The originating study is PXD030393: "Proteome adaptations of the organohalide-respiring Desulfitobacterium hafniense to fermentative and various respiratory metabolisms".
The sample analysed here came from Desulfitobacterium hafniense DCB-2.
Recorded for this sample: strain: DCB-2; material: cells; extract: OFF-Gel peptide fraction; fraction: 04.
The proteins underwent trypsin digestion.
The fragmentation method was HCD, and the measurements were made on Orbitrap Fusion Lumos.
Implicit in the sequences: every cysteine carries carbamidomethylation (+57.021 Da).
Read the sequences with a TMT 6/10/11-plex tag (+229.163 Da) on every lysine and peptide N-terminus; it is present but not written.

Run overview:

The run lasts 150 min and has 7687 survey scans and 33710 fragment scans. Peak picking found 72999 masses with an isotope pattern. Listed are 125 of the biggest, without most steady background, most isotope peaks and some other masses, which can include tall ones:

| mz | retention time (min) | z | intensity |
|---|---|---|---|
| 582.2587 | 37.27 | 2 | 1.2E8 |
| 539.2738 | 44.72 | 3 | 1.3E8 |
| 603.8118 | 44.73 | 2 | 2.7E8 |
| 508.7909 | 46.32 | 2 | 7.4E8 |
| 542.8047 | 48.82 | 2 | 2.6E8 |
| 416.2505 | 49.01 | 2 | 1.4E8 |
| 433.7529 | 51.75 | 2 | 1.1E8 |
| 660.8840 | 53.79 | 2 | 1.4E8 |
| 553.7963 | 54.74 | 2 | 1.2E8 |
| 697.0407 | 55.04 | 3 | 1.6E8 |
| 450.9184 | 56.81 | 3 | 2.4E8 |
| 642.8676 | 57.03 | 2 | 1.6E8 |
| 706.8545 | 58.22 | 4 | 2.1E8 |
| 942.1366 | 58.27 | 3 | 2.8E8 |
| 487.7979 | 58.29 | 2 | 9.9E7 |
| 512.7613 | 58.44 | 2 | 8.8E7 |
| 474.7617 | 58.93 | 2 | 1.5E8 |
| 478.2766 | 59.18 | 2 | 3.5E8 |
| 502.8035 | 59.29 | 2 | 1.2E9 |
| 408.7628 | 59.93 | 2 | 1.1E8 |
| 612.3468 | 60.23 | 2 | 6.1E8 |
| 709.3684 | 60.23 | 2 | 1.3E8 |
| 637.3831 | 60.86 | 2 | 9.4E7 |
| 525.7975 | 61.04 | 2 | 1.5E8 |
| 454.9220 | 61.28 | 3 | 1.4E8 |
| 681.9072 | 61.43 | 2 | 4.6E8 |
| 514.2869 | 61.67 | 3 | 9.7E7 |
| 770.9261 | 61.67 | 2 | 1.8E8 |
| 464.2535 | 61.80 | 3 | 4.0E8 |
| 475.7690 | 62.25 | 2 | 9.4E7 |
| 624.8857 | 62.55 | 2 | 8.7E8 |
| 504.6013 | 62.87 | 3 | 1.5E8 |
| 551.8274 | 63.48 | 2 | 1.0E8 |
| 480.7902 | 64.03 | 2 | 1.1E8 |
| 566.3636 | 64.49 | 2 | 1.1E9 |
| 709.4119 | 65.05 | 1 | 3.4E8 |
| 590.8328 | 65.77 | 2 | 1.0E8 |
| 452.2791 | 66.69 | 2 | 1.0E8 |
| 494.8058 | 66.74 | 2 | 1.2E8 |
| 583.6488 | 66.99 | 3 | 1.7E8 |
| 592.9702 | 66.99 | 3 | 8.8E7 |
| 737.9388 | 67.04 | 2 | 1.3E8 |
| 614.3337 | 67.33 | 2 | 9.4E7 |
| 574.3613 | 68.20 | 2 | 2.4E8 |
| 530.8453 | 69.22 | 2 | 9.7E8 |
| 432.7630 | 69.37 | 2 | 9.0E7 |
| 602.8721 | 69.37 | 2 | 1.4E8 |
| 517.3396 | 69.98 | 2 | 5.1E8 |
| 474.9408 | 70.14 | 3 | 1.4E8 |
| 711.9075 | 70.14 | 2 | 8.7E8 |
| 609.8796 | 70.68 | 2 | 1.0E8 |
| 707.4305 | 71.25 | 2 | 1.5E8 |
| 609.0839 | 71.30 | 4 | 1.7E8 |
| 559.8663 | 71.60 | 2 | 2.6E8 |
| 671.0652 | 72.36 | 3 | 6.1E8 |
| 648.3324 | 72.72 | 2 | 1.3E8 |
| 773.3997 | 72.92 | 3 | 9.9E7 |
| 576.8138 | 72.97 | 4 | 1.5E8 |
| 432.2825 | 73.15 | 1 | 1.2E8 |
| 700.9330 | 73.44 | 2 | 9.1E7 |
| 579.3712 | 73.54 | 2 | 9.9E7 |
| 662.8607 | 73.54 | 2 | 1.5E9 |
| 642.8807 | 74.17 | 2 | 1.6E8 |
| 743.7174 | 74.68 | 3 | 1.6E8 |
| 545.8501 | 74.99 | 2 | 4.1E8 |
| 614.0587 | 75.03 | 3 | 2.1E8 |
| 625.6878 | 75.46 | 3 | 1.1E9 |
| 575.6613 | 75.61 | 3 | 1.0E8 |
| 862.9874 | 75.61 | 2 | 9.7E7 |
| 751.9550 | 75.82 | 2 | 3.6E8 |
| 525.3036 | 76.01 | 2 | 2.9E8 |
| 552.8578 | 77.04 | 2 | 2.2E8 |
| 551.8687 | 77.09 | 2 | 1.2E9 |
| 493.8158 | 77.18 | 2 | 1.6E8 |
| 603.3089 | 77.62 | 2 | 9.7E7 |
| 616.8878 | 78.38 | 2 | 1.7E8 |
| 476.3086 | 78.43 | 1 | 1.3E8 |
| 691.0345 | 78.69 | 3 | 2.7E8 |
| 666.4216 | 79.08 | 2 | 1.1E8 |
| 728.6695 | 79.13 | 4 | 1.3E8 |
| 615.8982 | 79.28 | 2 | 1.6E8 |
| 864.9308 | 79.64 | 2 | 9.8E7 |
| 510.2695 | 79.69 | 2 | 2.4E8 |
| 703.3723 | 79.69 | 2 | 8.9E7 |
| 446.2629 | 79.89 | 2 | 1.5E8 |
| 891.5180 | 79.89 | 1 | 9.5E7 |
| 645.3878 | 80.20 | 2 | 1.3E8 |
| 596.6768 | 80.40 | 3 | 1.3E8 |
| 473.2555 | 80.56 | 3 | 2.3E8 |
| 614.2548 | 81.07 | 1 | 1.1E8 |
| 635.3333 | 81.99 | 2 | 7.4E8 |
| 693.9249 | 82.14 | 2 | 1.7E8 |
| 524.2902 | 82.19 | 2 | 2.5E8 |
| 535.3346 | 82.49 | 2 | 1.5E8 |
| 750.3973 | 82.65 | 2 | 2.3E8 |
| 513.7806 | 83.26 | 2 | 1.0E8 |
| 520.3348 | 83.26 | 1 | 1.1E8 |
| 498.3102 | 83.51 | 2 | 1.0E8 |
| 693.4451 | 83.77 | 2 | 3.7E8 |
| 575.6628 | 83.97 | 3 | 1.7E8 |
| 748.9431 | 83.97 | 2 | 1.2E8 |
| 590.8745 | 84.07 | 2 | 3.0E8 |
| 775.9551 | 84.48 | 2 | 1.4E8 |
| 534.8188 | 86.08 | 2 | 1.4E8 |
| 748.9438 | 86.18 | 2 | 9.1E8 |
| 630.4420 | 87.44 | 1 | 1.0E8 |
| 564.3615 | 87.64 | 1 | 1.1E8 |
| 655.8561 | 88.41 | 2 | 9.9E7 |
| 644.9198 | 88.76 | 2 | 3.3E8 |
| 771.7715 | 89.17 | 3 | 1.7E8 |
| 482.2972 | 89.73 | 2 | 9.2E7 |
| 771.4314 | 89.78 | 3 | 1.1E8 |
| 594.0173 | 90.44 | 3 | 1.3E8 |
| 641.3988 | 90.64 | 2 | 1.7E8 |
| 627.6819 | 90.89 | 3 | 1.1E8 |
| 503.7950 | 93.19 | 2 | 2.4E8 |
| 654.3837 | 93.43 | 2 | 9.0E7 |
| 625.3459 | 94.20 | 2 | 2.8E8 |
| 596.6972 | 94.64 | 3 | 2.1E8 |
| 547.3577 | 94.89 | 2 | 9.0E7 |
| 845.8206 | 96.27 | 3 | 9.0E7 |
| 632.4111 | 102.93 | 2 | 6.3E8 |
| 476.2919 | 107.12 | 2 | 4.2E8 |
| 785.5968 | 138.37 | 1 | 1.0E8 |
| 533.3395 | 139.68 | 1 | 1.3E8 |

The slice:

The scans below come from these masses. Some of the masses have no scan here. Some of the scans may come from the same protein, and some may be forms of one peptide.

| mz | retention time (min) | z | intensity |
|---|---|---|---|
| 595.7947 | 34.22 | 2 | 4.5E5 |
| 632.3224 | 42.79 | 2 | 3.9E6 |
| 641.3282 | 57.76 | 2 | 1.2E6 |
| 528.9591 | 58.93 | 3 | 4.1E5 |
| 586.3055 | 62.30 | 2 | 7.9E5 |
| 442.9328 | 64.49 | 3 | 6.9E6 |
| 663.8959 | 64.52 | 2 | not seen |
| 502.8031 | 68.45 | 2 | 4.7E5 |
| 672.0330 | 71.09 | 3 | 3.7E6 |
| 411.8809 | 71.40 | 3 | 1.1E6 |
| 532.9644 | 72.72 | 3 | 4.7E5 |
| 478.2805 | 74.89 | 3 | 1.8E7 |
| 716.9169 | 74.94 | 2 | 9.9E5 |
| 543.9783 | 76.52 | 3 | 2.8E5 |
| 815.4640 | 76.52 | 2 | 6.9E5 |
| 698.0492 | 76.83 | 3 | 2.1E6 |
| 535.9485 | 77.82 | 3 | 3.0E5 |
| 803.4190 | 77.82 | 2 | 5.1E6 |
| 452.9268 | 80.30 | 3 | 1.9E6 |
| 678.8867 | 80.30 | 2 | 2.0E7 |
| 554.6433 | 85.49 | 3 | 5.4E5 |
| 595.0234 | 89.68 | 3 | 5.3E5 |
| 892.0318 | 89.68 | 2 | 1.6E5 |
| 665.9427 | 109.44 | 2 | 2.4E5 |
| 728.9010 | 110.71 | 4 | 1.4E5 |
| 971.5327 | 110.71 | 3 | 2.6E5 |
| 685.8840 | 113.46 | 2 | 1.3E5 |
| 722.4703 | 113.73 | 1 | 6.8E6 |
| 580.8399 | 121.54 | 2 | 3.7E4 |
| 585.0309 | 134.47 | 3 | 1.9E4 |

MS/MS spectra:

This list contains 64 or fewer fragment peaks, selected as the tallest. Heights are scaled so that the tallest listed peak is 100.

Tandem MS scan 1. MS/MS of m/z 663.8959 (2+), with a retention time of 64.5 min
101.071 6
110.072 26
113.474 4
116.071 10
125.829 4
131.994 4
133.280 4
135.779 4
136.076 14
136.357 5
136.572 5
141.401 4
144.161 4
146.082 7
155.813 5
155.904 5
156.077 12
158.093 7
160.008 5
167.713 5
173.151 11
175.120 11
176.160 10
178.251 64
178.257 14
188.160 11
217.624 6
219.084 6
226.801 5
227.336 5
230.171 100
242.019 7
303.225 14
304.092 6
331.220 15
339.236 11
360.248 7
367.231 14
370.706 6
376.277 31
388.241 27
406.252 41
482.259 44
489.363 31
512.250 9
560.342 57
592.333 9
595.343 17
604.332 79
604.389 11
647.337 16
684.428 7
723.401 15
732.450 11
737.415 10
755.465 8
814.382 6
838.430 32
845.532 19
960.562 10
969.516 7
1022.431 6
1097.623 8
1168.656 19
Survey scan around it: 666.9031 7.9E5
Best match: HDIQDLK
Confidence: 0.85
Other contenders: HDLQDLK (0.10)
Peak identities, assuming the first:
230.171: cleaved tag
482.259: b2+
838.430: b5+
376.277: y1+
489.363: y2+
110.072: imm H
845.532: y5+
595.343: b3+
723.401: b4+
367.231: b1+
732.450: y4+
339.236: a1+
604.389: y3+
960.562: y6+
101.071: imm Q

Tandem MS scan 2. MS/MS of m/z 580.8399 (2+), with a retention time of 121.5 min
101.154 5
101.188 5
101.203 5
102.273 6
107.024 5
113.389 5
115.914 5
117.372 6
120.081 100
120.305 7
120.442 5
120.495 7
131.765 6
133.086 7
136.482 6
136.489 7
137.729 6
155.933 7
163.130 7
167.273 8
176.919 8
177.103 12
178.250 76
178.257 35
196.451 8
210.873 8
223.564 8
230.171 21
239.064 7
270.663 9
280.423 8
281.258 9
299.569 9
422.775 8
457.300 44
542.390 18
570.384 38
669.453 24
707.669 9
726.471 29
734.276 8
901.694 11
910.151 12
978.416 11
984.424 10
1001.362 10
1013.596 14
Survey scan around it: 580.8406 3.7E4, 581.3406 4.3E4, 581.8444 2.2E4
Best match: unassigned

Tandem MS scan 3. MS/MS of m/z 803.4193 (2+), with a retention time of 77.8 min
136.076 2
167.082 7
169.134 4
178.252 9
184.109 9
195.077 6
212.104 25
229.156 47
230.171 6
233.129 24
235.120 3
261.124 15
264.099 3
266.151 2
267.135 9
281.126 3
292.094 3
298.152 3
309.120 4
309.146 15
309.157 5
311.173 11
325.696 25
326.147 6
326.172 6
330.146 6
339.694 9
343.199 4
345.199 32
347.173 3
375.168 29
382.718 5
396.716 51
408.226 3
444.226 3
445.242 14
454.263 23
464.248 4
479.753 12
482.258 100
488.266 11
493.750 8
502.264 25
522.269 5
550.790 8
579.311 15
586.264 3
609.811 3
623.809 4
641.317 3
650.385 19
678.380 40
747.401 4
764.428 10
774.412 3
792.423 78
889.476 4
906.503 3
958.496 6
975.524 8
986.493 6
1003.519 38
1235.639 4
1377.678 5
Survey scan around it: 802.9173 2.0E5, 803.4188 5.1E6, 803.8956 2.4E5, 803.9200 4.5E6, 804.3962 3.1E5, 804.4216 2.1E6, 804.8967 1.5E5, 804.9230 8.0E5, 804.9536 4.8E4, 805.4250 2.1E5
Best match: DHPVNPNPYNPL
Confidence: 0.99
Peak identities:
482.258: b2+
792.423: b5+
229.156: y2+
678.380: b4+
1003.519: b7+
345.199: b1+
375.168: int. NPY
502.264: b7++
212.104: int. NP
233.129: int. PY-CO
454.263: a2+
650.385: a4+
261.124: int. PY
579.311: b3+
445.242: b6++
311.173: int. PVN
764.428: a5+
184.109: int. NP-CO
975.524: a7+
550.790: b8++
493.750: b7-NH3++
326.147: int. NPN
326.172: y3-NH3+
230.171: cleaved tag
986.493: b7-NH3+
522.269: int. PVNPN
309.157: int. PNP
1377.678: b10+
343.199: y3+
464.248: b2-H2O+
623.809: b9-NH3++
889.476: b6+
774.412: b5-H2O+
586.264: int. PNPYN
235.120: int. HP
408.226: int. PVNP
136.076: imm Y

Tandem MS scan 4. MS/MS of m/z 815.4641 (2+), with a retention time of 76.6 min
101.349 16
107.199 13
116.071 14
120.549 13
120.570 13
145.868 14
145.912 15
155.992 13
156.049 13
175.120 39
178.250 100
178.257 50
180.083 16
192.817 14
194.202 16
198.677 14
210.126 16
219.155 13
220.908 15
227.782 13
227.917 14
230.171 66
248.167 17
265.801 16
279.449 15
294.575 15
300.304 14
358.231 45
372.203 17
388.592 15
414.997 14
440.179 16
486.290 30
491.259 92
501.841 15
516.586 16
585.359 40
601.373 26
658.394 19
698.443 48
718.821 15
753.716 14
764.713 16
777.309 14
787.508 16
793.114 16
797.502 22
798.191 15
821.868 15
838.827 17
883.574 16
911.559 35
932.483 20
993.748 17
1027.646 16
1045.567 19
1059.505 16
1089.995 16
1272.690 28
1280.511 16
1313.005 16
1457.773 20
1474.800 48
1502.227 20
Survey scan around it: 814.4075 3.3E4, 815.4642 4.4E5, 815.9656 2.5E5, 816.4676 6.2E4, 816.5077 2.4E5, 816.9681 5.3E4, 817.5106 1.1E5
Best match: QQVLVNIDQTSR
Confidence: 0.99
Peak identities:
491.259: y4+
230.171: cleaved tag
698.443: b4+
358.231: b1+
585.359: b3+
175.120: y1+
911.559: b6+
486.290: b2+
1272.690: y11+
932.483: y8+
1045.567: y9+

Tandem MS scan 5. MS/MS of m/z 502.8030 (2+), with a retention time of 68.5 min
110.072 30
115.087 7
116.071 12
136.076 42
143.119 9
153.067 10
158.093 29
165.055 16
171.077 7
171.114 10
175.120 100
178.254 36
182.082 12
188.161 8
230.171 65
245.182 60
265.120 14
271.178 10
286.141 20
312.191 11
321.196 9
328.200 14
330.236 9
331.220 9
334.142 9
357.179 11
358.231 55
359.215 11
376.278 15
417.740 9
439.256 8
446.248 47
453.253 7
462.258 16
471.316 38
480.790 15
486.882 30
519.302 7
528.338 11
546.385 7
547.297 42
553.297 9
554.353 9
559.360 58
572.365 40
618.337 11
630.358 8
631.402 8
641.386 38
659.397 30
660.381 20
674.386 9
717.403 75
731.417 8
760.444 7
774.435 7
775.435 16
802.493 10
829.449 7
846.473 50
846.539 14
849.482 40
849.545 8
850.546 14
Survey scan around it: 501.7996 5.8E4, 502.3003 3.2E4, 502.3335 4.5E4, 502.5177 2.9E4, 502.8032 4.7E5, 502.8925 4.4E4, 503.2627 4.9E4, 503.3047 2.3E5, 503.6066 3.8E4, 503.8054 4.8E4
Best match: TDTLGLR
Confidence: 0.99
Peak identities:
175.120: y1+
717.403: b5+
230.171: cleaved tag
559.360: y5+
446.248: b2+
547.297: b3+
158.093: y1-NH3+
660.381: b4+
328.200: y3-NH3+
271.178: y2-NH3+
331.220: b1+
674.386: y6+
519.302: a3+

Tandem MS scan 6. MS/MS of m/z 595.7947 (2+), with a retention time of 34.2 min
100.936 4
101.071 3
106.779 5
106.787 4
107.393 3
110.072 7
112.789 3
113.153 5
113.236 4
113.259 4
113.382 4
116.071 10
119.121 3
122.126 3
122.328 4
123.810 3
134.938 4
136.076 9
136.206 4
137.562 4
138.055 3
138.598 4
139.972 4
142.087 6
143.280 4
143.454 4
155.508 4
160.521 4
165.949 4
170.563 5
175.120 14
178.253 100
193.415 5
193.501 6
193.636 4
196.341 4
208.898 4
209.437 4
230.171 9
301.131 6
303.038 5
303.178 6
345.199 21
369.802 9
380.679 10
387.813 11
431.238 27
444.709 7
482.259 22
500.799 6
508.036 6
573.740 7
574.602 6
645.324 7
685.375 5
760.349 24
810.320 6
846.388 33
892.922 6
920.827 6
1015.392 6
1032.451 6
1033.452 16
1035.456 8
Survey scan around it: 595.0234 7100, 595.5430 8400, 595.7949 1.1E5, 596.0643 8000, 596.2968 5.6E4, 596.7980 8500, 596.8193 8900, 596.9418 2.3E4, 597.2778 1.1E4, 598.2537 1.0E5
Best match: DHYDQQR
Confidence: 0.98
Peak identities:
846.388: y6+
431.238: y3+
760.349: b4+
482.259: b2+
345.199: b1+
175.120: y1+
380.679: b4++
136.076: imm Y
230.171: cleaved tag
110.072: imm H
444.709: b5++
645.324: b3+
303.178: y2+
101.071: imm Q

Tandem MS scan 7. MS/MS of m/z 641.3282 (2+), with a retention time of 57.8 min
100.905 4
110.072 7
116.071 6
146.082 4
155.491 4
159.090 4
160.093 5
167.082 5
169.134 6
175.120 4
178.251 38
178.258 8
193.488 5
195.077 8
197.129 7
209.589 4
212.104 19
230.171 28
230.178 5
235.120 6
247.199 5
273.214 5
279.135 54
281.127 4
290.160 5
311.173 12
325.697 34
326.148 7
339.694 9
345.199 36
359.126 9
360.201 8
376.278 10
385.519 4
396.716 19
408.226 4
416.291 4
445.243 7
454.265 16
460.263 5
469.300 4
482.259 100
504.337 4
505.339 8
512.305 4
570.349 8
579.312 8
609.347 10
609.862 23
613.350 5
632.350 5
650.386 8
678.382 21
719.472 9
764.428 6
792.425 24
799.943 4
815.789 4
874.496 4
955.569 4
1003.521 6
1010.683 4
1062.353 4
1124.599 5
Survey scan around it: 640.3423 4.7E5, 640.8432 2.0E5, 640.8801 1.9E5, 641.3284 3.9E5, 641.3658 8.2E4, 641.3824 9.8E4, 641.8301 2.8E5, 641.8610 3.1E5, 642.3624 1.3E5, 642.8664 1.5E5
Against scan 3, the neutral mass is about 324.18 Da lighter. Recurring here: scan 3's b1+, b2+, b3+, b4+, b5+, b6++ and b7+.
Best match: DHPVNPNPY
Confidence: 0.99
Peak identities:
482.259: b2+
279.135: y2+
345.199: b1+
230.171: cleaved tag
792.425: b5+
678.382: b4+
212.104: int. NP
396.716: b5++
454.265: a2+
311.173: int. PVN
339.694: b4++
579.312: b3+
650.386: a4+
445.243: b6++
110.072: imm H
197.129: int. PV
326.148: int. NPN
764.428: a5+
169.134: int. PV-CO
235.120: int. HP
1003.521: b7+
408.226: int. PVNP

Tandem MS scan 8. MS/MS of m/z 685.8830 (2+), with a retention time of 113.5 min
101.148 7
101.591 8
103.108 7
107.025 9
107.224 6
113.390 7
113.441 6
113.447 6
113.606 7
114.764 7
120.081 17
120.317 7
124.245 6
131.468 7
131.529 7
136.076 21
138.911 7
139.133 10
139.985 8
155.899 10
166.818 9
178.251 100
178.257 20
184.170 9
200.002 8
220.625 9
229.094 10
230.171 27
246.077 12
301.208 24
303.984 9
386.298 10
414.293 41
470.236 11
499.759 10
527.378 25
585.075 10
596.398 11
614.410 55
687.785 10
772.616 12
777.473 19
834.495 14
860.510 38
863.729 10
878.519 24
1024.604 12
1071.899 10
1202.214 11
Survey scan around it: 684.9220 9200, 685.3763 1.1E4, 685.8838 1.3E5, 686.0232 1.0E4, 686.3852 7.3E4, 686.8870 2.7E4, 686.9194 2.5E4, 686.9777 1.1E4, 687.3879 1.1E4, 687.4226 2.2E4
Best match: ALLSYTVNNF
Confidence: 0.99
Peak identities:
614.410: b4+
414.293: b2+
860.510: b6-H2O+
230.171: cleaved tag
527.378: b3+
301.208: b1+
878.519: b6+
136.076: imm Y
777.473: b5+
120.081: imm F
596.398: b4-H2O+
386.298: a2+

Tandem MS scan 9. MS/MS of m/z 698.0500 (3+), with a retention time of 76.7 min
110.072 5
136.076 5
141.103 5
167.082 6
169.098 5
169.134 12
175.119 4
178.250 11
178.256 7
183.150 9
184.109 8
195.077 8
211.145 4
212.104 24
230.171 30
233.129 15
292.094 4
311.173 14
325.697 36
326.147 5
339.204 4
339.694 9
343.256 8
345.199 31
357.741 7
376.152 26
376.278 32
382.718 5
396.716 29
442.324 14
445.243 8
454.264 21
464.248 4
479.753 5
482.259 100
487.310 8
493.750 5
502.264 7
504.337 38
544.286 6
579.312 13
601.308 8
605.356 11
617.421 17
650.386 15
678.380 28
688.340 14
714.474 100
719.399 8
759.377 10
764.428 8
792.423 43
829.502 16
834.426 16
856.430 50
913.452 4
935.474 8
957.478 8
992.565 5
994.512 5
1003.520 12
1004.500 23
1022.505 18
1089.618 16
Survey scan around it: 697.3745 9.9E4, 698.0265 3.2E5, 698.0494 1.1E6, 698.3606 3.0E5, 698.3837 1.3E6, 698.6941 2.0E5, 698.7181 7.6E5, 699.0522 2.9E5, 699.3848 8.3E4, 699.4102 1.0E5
Relative to scan 3, this peptide measures about 486.30 Da heavier. Recurring here: that scan's b1+, b2+, b3+, b4+, b5+, b6++, b7+ and b7++. Moved by the same mass: that scan's y3+ to 829.502 (y5+ here).
Best match: DHPVNPNPYN(+0.98)PLQK
Confidence: 0.99
Peak identities:
482.259: b2+
714.474: y4+
792.423: b5+
504.337: y2+
376.278: y1+
345.199: b1+
230.171: cleaved tag
396.716: b5++
678.380: b4+
376.152: int. PYN(+0.98)
212.104: int. NP
454.264: a2+
617.421: y3+
829.502: y5+
1089.618: y7+
650.386: a4+
311.173: int. PVN
579.312: b3+
1003.520: b7+
183.150: int. PL-CO
339.694: b4++
445.243: b6++
487.310: y2-NH3+
184.109: int. NP-CO
764.428: a5+
502.264: b7++
357.741: y4++
136.076: imm Y
326.147: int. NPN
992.565: y6+
110.072: imm H
493.750: b7-NH3++
211.145: int. PL
339.204: int. PLQ
464.248: b2-H2O+

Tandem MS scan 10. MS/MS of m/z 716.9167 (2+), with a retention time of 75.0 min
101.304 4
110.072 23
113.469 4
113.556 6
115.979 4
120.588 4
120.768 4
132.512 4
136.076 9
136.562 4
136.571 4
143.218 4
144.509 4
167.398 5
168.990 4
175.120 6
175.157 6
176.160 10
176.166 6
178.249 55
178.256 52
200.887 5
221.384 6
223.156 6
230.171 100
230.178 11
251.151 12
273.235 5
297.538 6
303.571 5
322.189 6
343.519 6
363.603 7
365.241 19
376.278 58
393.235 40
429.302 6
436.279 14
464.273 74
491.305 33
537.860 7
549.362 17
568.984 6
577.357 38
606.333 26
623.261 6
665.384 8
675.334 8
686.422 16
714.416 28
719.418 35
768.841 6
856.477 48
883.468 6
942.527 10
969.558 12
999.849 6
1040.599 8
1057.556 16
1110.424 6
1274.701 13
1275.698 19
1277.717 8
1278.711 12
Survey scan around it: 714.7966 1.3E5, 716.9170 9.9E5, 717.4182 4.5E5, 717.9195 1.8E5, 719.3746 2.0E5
Best match: YAIHLDDK
Confidence: 0.99
Peak identities:
230.171: cleaved tag
464.273: b2+
376.278: y1+
856.477: y5+
393.235: b1+
577.357: b3+
719.418: y4+
491.305: y2+
714.416: b4+
606.333: y3+
110.072: imm H
365.241: a1+
549.362: a3+
686.422: a4+
1057.556: b7+
436.279: a2+
969.558: y6+
251.151: int. IH
942.527: b6+
136.076: imm Y
1040.599: y7+
322.189: int. AIH
223.156: int. IH-CO

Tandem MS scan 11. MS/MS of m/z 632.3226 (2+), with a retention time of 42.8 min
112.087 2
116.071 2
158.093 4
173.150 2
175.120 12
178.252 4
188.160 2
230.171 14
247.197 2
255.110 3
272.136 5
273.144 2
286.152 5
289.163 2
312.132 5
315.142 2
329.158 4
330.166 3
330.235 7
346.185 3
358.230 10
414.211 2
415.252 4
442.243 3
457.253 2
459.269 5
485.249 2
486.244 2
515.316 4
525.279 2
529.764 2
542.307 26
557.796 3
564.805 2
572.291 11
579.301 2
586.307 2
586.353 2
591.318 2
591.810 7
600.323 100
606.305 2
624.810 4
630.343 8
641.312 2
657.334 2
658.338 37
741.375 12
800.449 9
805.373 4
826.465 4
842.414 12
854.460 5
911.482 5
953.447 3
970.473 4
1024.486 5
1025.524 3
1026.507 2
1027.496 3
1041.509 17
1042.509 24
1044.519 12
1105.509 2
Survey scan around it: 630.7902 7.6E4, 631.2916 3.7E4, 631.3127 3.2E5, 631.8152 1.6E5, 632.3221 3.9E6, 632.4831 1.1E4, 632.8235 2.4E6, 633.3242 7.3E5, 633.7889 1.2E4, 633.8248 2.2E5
Best match: QGQDM(+15.99)IGNR
Confidence: 0.99
Peak identities:
600.323: parent-CH4SO++
658.338: b4+
542.307: y5-CH4SO+
230.171: cleaved tag
741.375: b5-CH4SO+
842.414: y8-CH4SO+
175.120: y1+
358.230: b1+
630.343: a4+
330.235: a1+
459.269: y4+
854.460: b6-CH4SO+
272.136: y2-NH3+
911.482: b7-CH4SO+
805.373: b5+
158.093: y1-NH3+
329.158: y3-NH3+
415.252: b2+
515.316: a3+
346.185: y3+
1025.524: b8-CH4SO+
442.243: y4-NH3+
289.163: y2+
606.305: y5+
657.334: y6-CH4SO+
641.312: b4-NH3+
112.087: imm R-NH3

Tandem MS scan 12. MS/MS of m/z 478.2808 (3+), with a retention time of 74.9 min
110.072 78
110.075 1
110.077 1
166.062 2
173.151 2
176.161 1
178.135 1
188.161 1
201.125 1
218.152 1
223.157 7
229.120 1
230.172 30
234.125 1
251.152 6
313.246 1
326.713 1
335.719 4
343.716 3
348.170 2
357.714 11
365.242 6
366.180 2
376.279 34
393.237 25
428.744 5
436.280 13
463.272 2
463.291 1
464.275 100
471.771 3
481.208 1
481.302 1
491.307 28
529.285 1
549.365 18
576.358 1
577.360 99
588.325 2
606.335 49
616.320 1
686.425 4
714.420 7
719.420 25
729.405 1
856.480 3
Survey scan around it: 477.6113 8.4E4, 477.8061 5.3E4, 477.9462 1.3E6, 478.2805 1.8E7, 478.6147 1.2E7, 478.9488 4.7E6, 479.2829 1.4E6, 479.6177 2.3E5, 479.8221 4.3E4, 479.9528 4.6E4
The same neutral mass as scan 10, in a different charge state and at about the same time. The peaks in common include scan 10's b2+, b3+, b4+, y1+, y2+, y3+, y4+ and y5+.
Best match: YAIHLDDK
Confidence: 0.99
Peak identities:
464.275: b2+
577.360: b3+
110.072: imm H
606.335: y3+
376.279: y1+
230.172: cleaved tag
491.307: y2+
393.237: b1+
719.420: y4+
549.365: a3+
436.280: a2+
357.714: b4++
223.157: int. IH-CO
714.420: b4+
365.242: a1+
251.152: int. IH
428.744: y5++
686.425: a4+
471.771: b6++
856.480: y5+
588.325: y3-H2O+
366.180: int. HLD
201.125: int. LD-CO
529.285: b7++
481.208: int. HLDD
229.120: int. LD

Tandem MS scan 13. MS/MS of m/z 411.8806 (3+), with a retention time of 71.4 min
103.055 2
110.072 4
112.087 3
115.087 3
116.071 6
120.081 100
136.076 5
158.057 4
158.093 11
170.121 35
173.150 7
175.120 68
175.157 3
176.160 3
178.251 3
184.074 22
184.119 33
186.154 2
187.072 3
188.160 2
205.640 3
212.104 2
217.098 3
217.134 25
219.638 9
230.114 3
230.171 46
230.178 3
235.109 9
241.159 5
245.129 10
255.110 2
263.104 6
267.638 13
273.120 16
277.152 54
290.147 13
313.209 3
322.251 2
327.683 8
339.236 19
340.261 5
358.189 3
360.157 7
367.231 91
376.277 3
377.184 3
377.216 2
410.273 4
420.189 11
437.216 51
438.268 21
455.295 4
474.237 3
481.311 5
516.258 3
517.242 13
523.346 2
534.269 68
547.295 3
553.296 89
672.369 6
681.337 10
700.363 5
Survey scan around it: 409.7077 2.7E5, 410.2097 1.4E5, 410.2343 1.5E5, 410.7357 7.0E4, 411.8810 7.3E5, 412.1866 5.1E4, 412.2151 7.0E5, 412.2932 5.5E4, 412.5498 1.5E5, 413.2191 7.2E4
Best match: HADFPFDR
Confidence: 0.99
Peak identities:
120.081: imm F
367.231: b1+
553.296: b3+
534.269: y4+
175.120: y1+
277.152: b3++
437.216: y3+
230.171: cleaved tag
184.119: b1++
217.134: int. FP-CO
438.268: b2+
339.236: a1+
273.120: y2-NH3+
290.147: y2+
517.242: y4-NH3+
267.638: y4++
420.189: y3-NH3+
158.093: y1-NH3+
681.337: y5+
245.129: int. FP
235.109: int. DF-CO
219.638: b2++
360.157: int. DFP
263.104: int. DF
672.369: a4+
700.363: b4+
410.273: a2+
110.072: imm H
187.072: int. AD
112.087: imm R-NH3
516.258: y4-H2O+

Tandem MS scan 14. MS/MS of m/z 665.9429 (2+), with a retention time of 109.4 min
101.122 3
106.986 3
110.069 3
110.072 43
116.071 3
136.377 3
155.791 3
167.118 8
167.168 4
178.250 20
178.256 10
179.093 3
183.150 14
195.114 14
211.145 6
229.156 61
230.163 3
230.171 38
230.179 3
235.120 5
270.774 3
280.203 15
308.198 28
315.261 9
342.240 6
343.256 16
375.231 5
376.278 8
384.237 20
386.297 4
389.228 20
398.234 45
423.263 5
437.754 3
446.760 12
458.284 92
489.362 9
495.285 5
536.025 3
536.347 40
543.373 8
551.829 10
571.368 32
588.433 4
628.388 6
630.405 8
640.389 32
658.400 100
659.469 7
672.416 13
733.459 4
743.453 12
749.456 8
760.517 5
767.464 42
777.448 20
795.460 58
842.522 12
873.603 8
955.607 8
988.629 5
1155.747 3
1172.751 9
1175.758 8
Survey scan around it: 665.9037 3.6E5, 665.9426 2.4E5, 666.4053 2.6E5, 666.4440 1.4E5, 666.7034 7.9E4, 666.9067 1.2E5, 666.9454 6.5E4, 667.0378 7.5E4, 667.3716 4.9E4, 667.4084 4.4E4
Best match: LDLTAVLK
Confidence: 0.99
Peak identities:
458.284: b2+
230.171: cleaved tag
571.368: b3+
343.256: b1+
672.416: b4+
743.453: b5+
842.522: b6+
315.261: a1+
489.362: y2+
543.373: a3+
873.603: y6+
376.278: y1+
955.607: b7+
659.469: y4+
760.517: y5+
988.629: y7+
588.433: y3+

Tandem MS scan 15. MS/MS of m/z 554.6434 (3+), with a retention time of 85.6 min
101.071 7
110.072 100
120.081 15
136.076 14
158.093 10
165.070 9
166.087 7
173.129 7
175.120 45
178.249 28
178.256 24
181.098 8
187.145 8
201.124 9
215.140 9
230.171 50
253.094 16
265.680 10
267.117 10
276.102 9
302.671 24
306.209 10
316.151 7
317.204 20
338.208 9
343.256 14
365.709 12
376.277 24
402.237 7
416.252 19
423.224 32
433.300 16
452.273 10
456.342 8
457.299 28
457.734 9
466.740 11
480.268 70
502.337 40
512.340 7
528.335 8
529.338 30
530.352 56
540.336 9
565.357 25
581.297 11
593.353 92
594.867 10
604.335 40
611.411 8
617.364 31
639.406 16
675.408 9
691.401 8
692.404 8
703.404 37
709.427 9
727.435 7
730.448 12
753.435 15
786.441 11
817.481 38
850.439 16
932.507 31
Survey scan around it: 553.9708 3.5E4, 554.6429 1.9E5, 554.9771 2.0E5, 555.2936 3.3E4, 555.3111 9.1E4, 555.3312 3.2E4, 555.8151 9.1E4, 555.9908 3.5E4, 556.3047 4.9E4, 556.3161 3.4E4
Best match: SYLHDSIDLTIR
Confidence: 0.99
Peak identities:
110.072: imm H
593.353: b3+
480.268: b2+
230.171: cleaved tag
175.120: y1+
502.337: y4+
817.481: y7+
423.224: b5++
617.364: y5+
932.507: y8+
565.357: a3+
317.204: b1+
253.094: int. HD
136.076: imm Y
730.448: y6+
365.709: b4++
466.740: b6++
452.273: a2+
158.093: y1-NH3+
457.734: b6-H2O++
201.124: int. SI
215.140: int. LT
187.145: int. LT-CO
173.129: int. SI-CO
316.151: int. DSI

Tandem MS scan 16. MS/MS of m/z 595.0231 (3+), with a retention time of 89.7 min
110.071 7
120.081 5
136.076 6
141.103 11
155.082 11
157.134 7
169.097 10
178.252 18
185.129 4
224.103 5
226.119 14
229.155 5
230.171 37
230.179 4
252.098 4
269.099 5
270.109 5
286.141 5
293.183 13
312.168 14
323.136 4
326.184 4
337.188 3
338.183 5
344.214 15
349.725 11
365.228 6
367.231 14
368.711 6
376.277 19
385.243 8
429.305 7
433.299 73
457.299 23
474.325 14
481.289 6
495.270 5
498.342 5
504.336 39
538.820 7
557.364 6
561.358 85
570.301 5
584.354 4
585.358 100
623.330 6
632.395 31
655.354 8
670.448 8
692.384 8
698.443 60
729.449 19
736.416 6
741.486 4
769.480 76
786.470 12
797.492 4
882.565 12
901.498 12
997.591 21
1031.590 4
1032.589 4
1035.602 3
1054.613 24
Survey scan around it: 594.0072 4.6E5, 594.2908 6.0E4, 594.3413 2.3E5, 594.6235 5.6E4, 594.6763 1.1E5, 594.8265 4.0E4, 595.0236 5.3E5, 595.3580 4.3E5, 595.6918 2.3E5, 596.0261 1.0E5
Best match: NLQIAIDGPAGAGK
Confidence: 0.99
Peak identities:
585.358: b3+
561.358: y4+
769.480: b5+
433.299: y2+
698.443: b4+
504.336: y3+
230.171: cleaved tag
632.395: y5+
1054.613: b8+
457.299: b2+
997.591: b7+
729.449: y6+
376.277: y1+
344.214: b1+
226.119: int. GPA
786.470: y7+
901.498: y8+
882.565: b6+
141.103: int. PA-CO
155.082: int. GP
169.097: int. PA
670.448: a4+
429.305: a2+
157.134: int. IA-CO
557.364: a3+
365.228: y6++
270.109: int. DGP
286.141: int. IDG
741.486: a5+
185.129: int. IA

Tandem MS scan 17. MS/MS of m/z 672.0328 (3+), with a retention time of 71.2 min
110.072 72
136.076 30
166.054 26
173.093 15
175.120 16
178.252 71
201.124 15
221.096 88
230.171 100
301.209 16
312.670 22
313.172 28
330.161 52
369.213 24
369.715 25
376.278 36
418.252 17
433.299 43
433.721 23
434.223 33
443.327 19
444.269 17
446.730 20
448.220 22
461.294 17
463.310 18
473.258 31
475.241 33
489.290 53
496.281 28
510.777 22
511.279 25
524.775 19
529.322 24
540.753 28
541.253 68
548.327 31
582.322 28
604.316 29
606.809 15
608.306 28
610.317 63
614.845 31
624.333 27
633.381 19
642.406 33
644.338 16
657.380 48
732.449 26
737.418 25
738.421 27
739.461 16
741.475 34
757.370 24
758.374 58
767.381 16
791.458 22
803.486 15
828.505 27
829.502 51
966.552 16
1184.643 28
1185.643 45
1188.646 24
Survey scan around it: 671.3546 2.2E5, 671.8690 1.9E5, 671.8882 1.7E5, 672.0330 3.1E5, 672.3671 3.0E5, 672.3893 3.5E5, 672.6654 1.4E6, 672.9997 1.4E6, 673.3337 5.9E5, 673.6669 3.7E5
Best match: ENHPGQGVYAAIDGK
Confidence: 0.99
Peak identities:
230.171: cleaved tag
110.072: imm H
610.317: b3+
433.299: y2+
376.278: y1+
475.241: b7++
548.327: y3+
473.258: b2+
136.076: imm Y
582.322: a3+
732.449: y5+
448.220: int. QGVY
446.730: b6++
524.775: b8++
966.552: y7+
803.486: y6+
Further peaks fit a co-eluting peptide: ATSDYLSK [z=2] - y2+ 463.310, b3+ 489.290, b4+ 604.316, y4+ 739.461, b5+ 767.381

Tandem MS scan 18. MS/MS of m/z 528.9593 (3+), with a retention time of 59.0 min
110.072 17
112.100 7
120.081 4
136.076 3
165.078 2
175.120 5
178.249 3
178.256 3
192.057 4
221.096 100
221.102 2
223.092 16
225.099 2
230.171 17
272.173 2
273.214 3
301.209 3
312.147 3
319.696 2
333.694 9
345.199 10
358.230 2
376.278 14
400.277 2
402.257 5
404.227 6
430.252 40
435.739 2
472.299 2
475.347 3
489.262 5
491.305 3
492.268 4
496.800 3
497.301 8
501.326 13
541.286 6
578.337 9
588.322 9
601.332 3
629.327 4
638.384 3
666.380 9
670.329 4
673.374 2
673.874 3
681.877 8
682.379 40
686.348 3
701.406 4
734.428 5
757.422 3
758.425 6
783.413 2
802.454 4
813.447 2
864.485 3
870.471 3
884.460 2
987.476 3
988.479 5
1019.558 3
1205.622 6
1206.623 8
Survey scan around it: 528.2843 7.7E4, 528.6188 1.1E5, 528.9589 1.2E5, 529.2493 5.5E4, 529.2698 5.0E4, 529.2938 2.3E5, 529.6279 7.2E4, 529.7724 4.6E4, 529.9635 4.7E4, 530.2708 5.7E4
Best match: QTEITLEHSAAR
Confidence: 0.90
Peak identities:
110.072: imm H
230.171: cleaved tag
588.322: b3+
404.227: y4+
541.286: y5+
175.120: y1+
670.329: y6+
701.406: b4+
802.454: b5+
358.230: b1+
783.413: y7+
884.460: y8+

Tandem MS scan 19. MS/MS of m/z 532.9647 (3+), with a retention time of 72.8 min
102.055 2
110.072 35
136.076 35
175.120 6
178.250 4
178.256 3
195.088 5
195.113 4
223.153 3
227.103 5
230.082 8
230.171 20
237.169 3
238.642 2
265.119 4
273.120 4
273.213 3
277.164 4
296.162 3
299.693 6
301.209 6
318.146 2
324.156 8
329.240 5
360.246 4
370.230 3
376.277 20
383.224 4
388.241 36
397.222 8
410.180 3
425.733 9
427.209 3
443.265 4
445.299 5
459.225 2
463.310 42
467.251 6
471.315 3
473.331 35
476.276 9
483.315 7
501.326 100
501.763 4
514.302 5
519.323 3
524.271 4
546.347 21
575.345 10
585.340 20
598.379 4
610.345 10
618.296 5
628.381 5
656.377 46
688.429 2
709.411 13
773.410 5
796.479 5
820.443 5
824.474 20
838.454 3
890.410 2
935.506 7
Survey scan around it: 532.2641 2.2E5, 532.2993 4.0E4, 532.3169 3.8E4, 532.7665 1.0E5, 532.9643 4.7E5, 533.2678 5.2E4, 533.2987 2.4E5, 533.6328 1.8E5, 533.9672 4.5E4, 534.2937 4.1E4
Best match: ASLPPEYM(+15.99)SK
Confidence: 0.99
Peak identities:
501.326: b3+
463.310: y2+
388.241: b2+
473.331: a3+
136.076: imm Y
546.347: y3-CH4SO+
376.277: y1+
230.171: cleaved tag
824.474: b6+
709.411: y4-CH4SO+
610.345: y3+
324.156: int. PPE
935.506: y6-CH4SO+
483.315: b3-H2O+
301.209: b1+
445.299: y2-H2O+
796.479: a6+
227.103: int. PE
773.410: y4+
195.113: int. PP
360.246: a2+
598.379: b4+
838.454: y5-CH4SO+
370.230: b2-H2O+
223.153: y2-H2O++
273.213: a1+
102.055: imm E

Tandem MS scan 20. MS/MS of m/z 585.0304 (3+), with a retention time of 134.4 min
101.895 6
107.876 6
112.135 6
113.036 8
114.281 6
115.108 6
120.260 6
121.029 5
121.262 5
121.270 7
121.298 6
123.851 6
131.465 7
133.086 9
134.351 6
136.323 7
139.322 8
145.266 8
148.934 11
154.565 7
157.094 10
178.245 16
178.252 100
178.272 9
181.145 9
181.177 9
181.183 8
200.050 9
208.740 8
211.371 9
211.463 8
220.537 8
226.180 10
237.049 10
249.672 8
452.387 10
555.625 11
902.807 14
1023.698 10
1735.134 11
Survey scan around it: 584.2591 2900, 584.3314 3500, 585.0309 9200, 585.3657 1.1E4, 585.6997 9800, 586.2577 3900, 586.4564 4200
Best match: unknown

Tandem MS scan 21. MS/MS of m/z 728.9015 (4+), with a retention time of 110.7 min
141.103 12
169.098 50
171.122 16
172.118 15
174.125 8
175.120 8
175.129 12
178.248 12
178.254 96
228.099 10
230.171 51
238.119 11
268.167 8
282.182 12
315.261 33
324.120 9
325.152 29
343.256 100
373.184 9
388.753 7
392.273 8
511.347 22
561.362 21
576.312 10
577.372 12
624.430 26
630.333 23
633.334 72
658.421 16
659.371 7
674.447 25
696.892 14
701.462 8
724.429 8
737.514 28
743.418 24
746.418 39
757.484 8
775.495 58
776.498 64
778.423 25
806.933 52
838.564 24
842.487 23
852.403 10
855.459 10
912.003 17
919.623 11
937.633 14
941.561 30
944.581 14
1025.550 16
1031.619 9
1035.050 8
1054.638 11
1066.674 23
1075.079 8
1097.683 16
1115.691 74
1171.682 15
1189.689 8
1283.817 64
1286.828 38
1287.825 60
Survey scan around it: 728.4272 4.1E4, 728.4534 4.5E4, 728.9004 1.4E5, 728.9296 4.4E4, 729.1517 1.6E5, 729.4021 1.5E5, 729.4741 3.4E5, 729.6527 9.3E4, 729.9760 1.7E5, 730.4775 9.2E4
Best match: DGIDLVVIGSHGYGPITGSVLGSVSQR
Confidence: 0.99
Peak identities:
633.334: y6+
806.933: b14++
230.171: cleaved tag
746.418: y7+
941.561: b7+
778.423: b13++
743.418: b5+
842.487: b6+
630.333: b4+
912.003: b16++
1025.550: b19-H2O++
696.892: b12++
1054.638: b8+
855.459: b15++
576.312: y5+
373.184: y3-NH3+
268.167: int. GPI
175.120: y1+
1075.079: b20-H2O++
659.371: b11-H2O++

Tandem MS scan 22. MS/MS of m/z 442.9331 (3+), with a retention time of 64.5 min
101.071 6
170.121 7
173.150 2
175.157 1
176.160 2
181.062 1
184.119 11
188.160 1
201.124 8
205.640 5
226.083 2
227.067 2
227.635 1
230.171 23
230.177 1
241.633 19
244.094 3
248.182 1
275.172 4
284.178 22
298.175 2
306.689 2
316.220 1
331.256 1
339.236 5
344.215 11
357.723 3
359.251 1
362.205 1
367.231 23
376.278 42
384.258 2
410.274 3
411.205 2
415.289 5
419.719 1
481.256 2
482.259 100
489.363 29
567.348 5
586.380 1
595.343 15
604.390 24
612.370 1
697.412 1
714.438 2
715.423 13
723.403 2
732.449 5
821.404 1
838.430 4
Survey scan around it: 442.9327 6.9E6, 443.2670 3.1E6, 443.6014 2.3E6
Same neutral mass as scan 1, in a different charge state and at about the same time. The peaks in common include scan 1's b2+, b3+, b4+, b5+, y1+, y2+, y3+ and y4+.
Best match: HDIQDLK
Confidence: 0.85
Other contenders: HDLQDLK (0.10)
Peak identities, assuming the first:
482.259: b2+
376.278: y1+
489.363: y2+
604.390: y3+
367.231: b1+
230.171: cleaved tag
241.633: b2++
595.343: b3+
715.423: y4-NH3+
184.119: b1++
101.071: imm Q
732.449: y4+
339.236: a1+
567.348: a3+
838.430: b5+
357.723: y4-H2O++
244.094: int. QD
411.205: b5-NH3++
298.175: b3++
723.403: b4+
714.438: y4-H2O+
586.380: y3-H2O+
419.719: b5++
362.205: b4++
359.251: y1-NH3+
821.404: b5-NH3+

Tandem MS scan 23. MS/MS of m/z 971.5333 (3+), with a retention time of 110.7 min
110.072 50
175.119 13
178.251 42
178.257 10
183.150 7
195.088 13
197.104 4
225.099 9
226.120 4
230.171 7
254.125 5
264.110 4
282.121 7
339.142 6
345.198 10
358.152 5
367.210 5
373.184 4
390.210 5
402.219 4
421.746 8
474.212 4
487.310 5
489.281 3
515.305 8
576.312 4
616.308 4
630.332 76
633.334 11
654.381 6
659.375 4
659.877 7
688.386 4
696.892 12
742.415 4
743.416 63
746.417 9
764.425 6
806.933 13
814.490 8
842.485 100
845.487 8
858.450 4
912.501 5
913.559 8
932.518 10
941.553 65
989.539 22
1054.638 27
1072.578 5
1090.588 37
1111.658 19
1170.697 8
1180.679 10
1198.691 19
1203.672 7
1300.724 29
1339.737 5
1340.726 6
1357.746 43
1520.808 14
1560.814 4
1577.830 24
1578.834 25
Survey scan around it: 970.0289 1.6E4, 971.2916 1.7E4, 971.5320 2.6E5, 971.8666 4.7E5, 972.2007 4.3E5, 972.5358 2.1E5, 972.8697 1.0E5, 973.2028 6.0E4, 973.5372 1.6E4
Same neutral mass as scan 21, at another charge and at about the same time. Recurring here: scan 21's b7+, b8+, b12++, b14++, y1+, y5+, y6+ and y7+.
Best match: DGIDLVVIGSHGYGPITGSVLGSVSQR
Confidence: 0.99
Peak identities:
842.485: b6+
630.332: b4+
941.553: b7+
743.416: b5+
110.072: imm H
1357.746: y14+
1090.588: y11+
1300.724: y13+
1054.638: b8+
1578.834: y16+ isotope
1577.830: y16+
989.539: y10+
1198.691: b10+
1111.658: b9+
1520.808: y15+
175.119: y1+
195.088: int. HG
806.933: b14++
696.892: b12++
633.334: y6+
1180.679: b10-H2O+
345.198: b1+
932.518: y9+
225.099: int. SH
746.417: y7+
913.559: a7+
845.487: y8+
1170.697: a10+
814.490: a6+
515.305: b3+
282.121: int. GSH
230.171: cleaved tag
1203.672: y12+
1340.726: y14-NH3+
339.142: int. GSHG
1339.737: y14-H2O+
1072.578: y11-H2O+
390.210: y3+
358.152: int. HGY
487.310: a3+
402.219: b2+
197.104: int. SH-CO
373.184: y3-NH3+
1560.814: y16-NH3+
616.308: y6-NH3+
264.110: int. GSH-H2O
576.312: y5+
659.375: b11-H2O++
489.281: y4+

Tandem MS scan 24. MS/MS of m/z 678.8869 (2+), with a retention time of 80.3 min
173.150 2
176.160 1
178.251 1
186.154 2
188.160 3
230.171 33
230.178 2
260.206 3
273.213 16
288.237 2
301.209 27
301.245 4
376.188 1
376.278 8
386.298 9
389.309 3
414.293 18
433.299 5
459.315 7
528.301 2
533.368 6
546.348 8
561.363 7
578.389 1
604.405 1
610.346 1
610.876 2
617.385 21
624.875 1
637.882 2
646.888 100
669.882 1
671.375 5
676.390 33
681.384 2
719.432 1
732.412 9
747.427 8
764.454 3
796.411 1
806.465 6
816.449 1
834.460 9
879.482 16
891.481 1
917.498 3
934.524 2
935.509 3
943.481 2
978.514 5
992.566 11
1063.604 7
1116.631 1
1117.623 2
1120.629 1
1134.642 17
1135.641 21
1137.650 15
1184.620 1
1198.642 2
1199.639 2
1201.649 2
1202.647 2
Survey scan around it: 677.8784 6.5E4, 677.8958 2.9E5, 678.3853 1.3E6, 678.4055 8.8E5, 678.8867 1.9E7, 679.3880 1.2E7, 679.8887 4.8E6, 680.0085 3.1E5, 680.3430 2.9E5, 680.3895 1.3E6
Best match: AIFDASM(+15.99)K
Confidence: 0.99
Peak identities:
646.888: parent-CH4SO++
230.171: cleaved tag
676.390: b4+
301.209: b1+
617.385: y4-CH4SO+
414.293: b2+
879.482: y6-CH4SO+
273.213: a1+
992.566: y7-CH4SO+
732.412: y5-CH4SO+
386.298: a2+
834.460: b6+
376.278: y1+
747.427: b5+
546.348: y3-CH4SO+
459.315: y2-CH4SO+
561.363: b3+
533.368: a3+
806.465: a6+
917.498: b7-CH4SO+
681.384: y4+
943.481: y6+
816.449: b6-H2O+
719.432: a5+
376.188: int. IFD
796.411: y5+
610.346: y3+
669.882: parent-H2O++

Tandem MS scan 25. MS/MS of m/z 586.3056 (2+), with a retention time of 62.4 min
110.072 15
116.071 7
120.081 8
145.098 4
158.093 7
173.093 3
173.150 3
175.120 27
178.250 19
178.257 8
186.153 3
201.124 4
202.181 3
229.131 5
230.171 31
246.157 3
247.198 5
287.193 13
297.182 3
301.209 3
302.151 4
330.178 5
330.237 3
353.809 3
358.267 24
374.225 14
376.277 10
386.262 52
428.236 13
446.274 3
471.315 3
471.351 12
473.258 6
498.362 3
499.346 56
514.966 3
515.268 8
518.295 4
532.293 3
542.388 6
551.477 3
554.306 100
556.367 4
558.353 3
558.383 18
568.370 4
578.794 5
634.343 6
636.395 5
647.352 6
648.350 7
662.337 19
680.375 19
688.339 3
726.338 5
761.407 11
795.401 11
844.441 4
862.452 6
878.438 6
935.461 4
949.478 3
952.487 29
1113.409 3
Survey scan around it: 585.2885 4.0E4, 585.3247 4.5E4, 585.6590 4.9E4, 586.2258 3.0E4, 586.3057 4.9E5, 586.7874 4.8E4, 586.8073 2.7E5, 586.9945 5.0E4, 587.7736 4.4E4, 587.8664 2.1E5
Best match: M(+15.99)DSFVTAR
Confidence: 0.90
Peak identities:
554.306: parent-CH4SO++
230.171: cleaved tag
175.120: y1+
680.375: y6+
662.337: b4-CH4SO+
428.236: b2-CH4SO+
795.401: y7+
761.407: b5-CH4SO+
515.268: b3-CH4SO+
120.081: imm F
158.093: y1-NH3+
862.452: b6-CH4SO+
726.338: b4+
229.131: y2-NH3+
330.178: y3-NH3+
446.274: y4+
246.157: y2+

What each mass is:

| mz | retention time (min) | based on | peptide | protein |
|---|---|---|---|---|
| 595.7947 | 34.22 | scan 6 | DHYDQQR | cmk |
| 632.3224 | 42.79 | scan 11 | QGQDM(+15.99)IGNR | recA |
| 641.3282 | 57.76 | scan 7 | DHPVNPNPY | Ni/Fe-hydrogenase, b-type cytochrome subunit (B8FWF5) |
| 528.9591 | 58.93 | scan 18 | QTEITLEHSAAR | cmk |
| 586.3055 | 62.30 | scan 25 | M(+15.99)DSFVTAR | Hydrogenase, Fe-only (B8FRF9) |
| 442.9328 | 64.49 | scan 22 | HDIQDLK | Transcriptional regulator, CdaR (B8FTD6) |
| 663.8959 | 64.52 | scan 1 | HDIQDLK | Transcriptional regulator, CdaR (B8FTD6) |
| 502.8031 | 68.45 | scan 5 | TDTLGLR | Transcriptional regulator, CdaR (B8FTD6) |
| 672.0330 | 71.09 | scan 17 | ENHPGQGVYAAIDGK | Hydrogenase, Fe-only (B8FRF9) |
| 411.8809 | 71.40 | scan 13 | HADFPFDR | Transcriptional regulator, CdaR (B8FUX3) |
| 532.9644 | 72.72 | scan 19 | ASLPPEYM(+15.99)SK | Peptidoglycan-binding LysM (B8FSU3) |
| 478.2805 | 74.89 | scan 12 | YAIHLDDK | Peptidoglycan-binding LysM (B8FSU3) |
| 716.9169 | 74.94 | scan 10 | YAIHLDDK | Peptidoglycan-binding LysM (B8FSU3) |
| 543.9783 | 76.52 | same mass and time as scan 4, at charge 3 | QQVLVNIDQTSR | Hydrogenase, Fe-only (B8FRF9) |
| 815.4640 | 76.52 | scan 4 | QQVLVNIDQTSR | Hydrogenase, Fe-only (B8FRF9) |
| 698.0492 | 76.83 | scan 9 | DHPVNPNPYN(+0.98)PLQK | Ni/Fe-hydrogenase, b-type cytochrome subunit (B8FWF5) |
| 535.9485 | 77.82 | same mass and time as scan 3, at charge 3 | DHPVNPNPYNPL | Ni/Fe-hydrogenase, b-type cytochrome subunit (B8FWF5) |
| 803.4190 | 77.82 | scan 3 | DHPVNPNPYNPL | Ni/Fe-hydrogenase, b-type cytochrome subunit (B8FWF5) |
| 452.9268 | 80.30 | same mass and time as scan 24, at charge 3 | AIFDASM(+15.99)K | Peptidoglycan-binding LysM (B8FSU3) |
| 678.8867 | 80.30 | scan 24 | AIFDASM(+15.99)K | Peptidoglycan-binding LysM (B8FSU3) |
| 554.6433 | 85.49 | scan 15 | SYLHDSIDLTIR | Transcriptional regulator, CdaR (B8FUX3) |
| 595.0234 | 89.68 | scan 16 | NLQIAIDGPAGAGK | cmk |
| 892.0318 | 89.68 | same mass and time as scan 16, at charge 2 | NLQIAIDGPAGAGK | cmk |
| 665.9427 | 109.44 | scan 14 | LDLTAVLK | Transcriptional regulator, CdaR (B8FTD6) |
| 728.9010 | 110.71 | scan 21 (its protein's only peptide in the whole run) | DGIDLVVIGSHGYGPITGSVLGSVSQR | UspA domain protein (B8G1S8) (rests on one peptide) |
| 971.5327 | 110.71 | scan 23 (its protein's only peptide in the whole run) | DGIDLVVIGSHGYGPITGSVLGSVSQR | UspA domain protein (B8G1S8) (rests on one peptide) |
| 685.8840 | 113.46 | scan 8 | ALLSYTVNNF | Peptidoglycan-binding LysM (B8FSU3) |
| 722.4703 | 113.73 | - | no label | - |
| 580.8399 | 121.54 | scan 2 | no label | - |
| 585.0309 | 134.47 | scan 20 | no label | - |

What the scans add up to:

- Scans 1, 5, 14 and 22: 3 peptides of Transcriptional regulator, CdaR (Dhaf_2339, B8FTD6). These scans cover residues 80-86, 315-321 and 390-397 of its 409 residues.
- Scans 3, 7 and 9: 3 peptides of Ni/Fe-hydrogenase, b-type cytochrome subunit (Dhaf_2741, B8FWF5). These scans cover residues 100-113 of its 207 residues.
- Scans 4, 17 and 25: 3 peptides of Hydrogenase, Fe-only (Dhaf_2037, B8FRF9). These scans cover residues 1005-1016, 1104-1111 and 1117-1131 of its 1150 residues.
- Scans 6, 16 and 18: 3 peptides of Cytidylate kinase (cmk, B8G2Q5). These scans cover residues 4-17, 65-76 and 180-186 of its 232 residues.
- Scans 8, 10, 12, 19 and 24: 4 peptides of Peptidoglycan-binding LysM (Dhaf_2273, B8FSU3). These scans cover residues 29-36, 137-146, 210-217 and 221-230 of its 546 residues.
- Scans 13 and 15: 2 peptides of Transcriptional regulator, CdaR (Dhaf_0552, B8FUX3). These scans cover residues 19-30 and 343-350 of its 513 residues.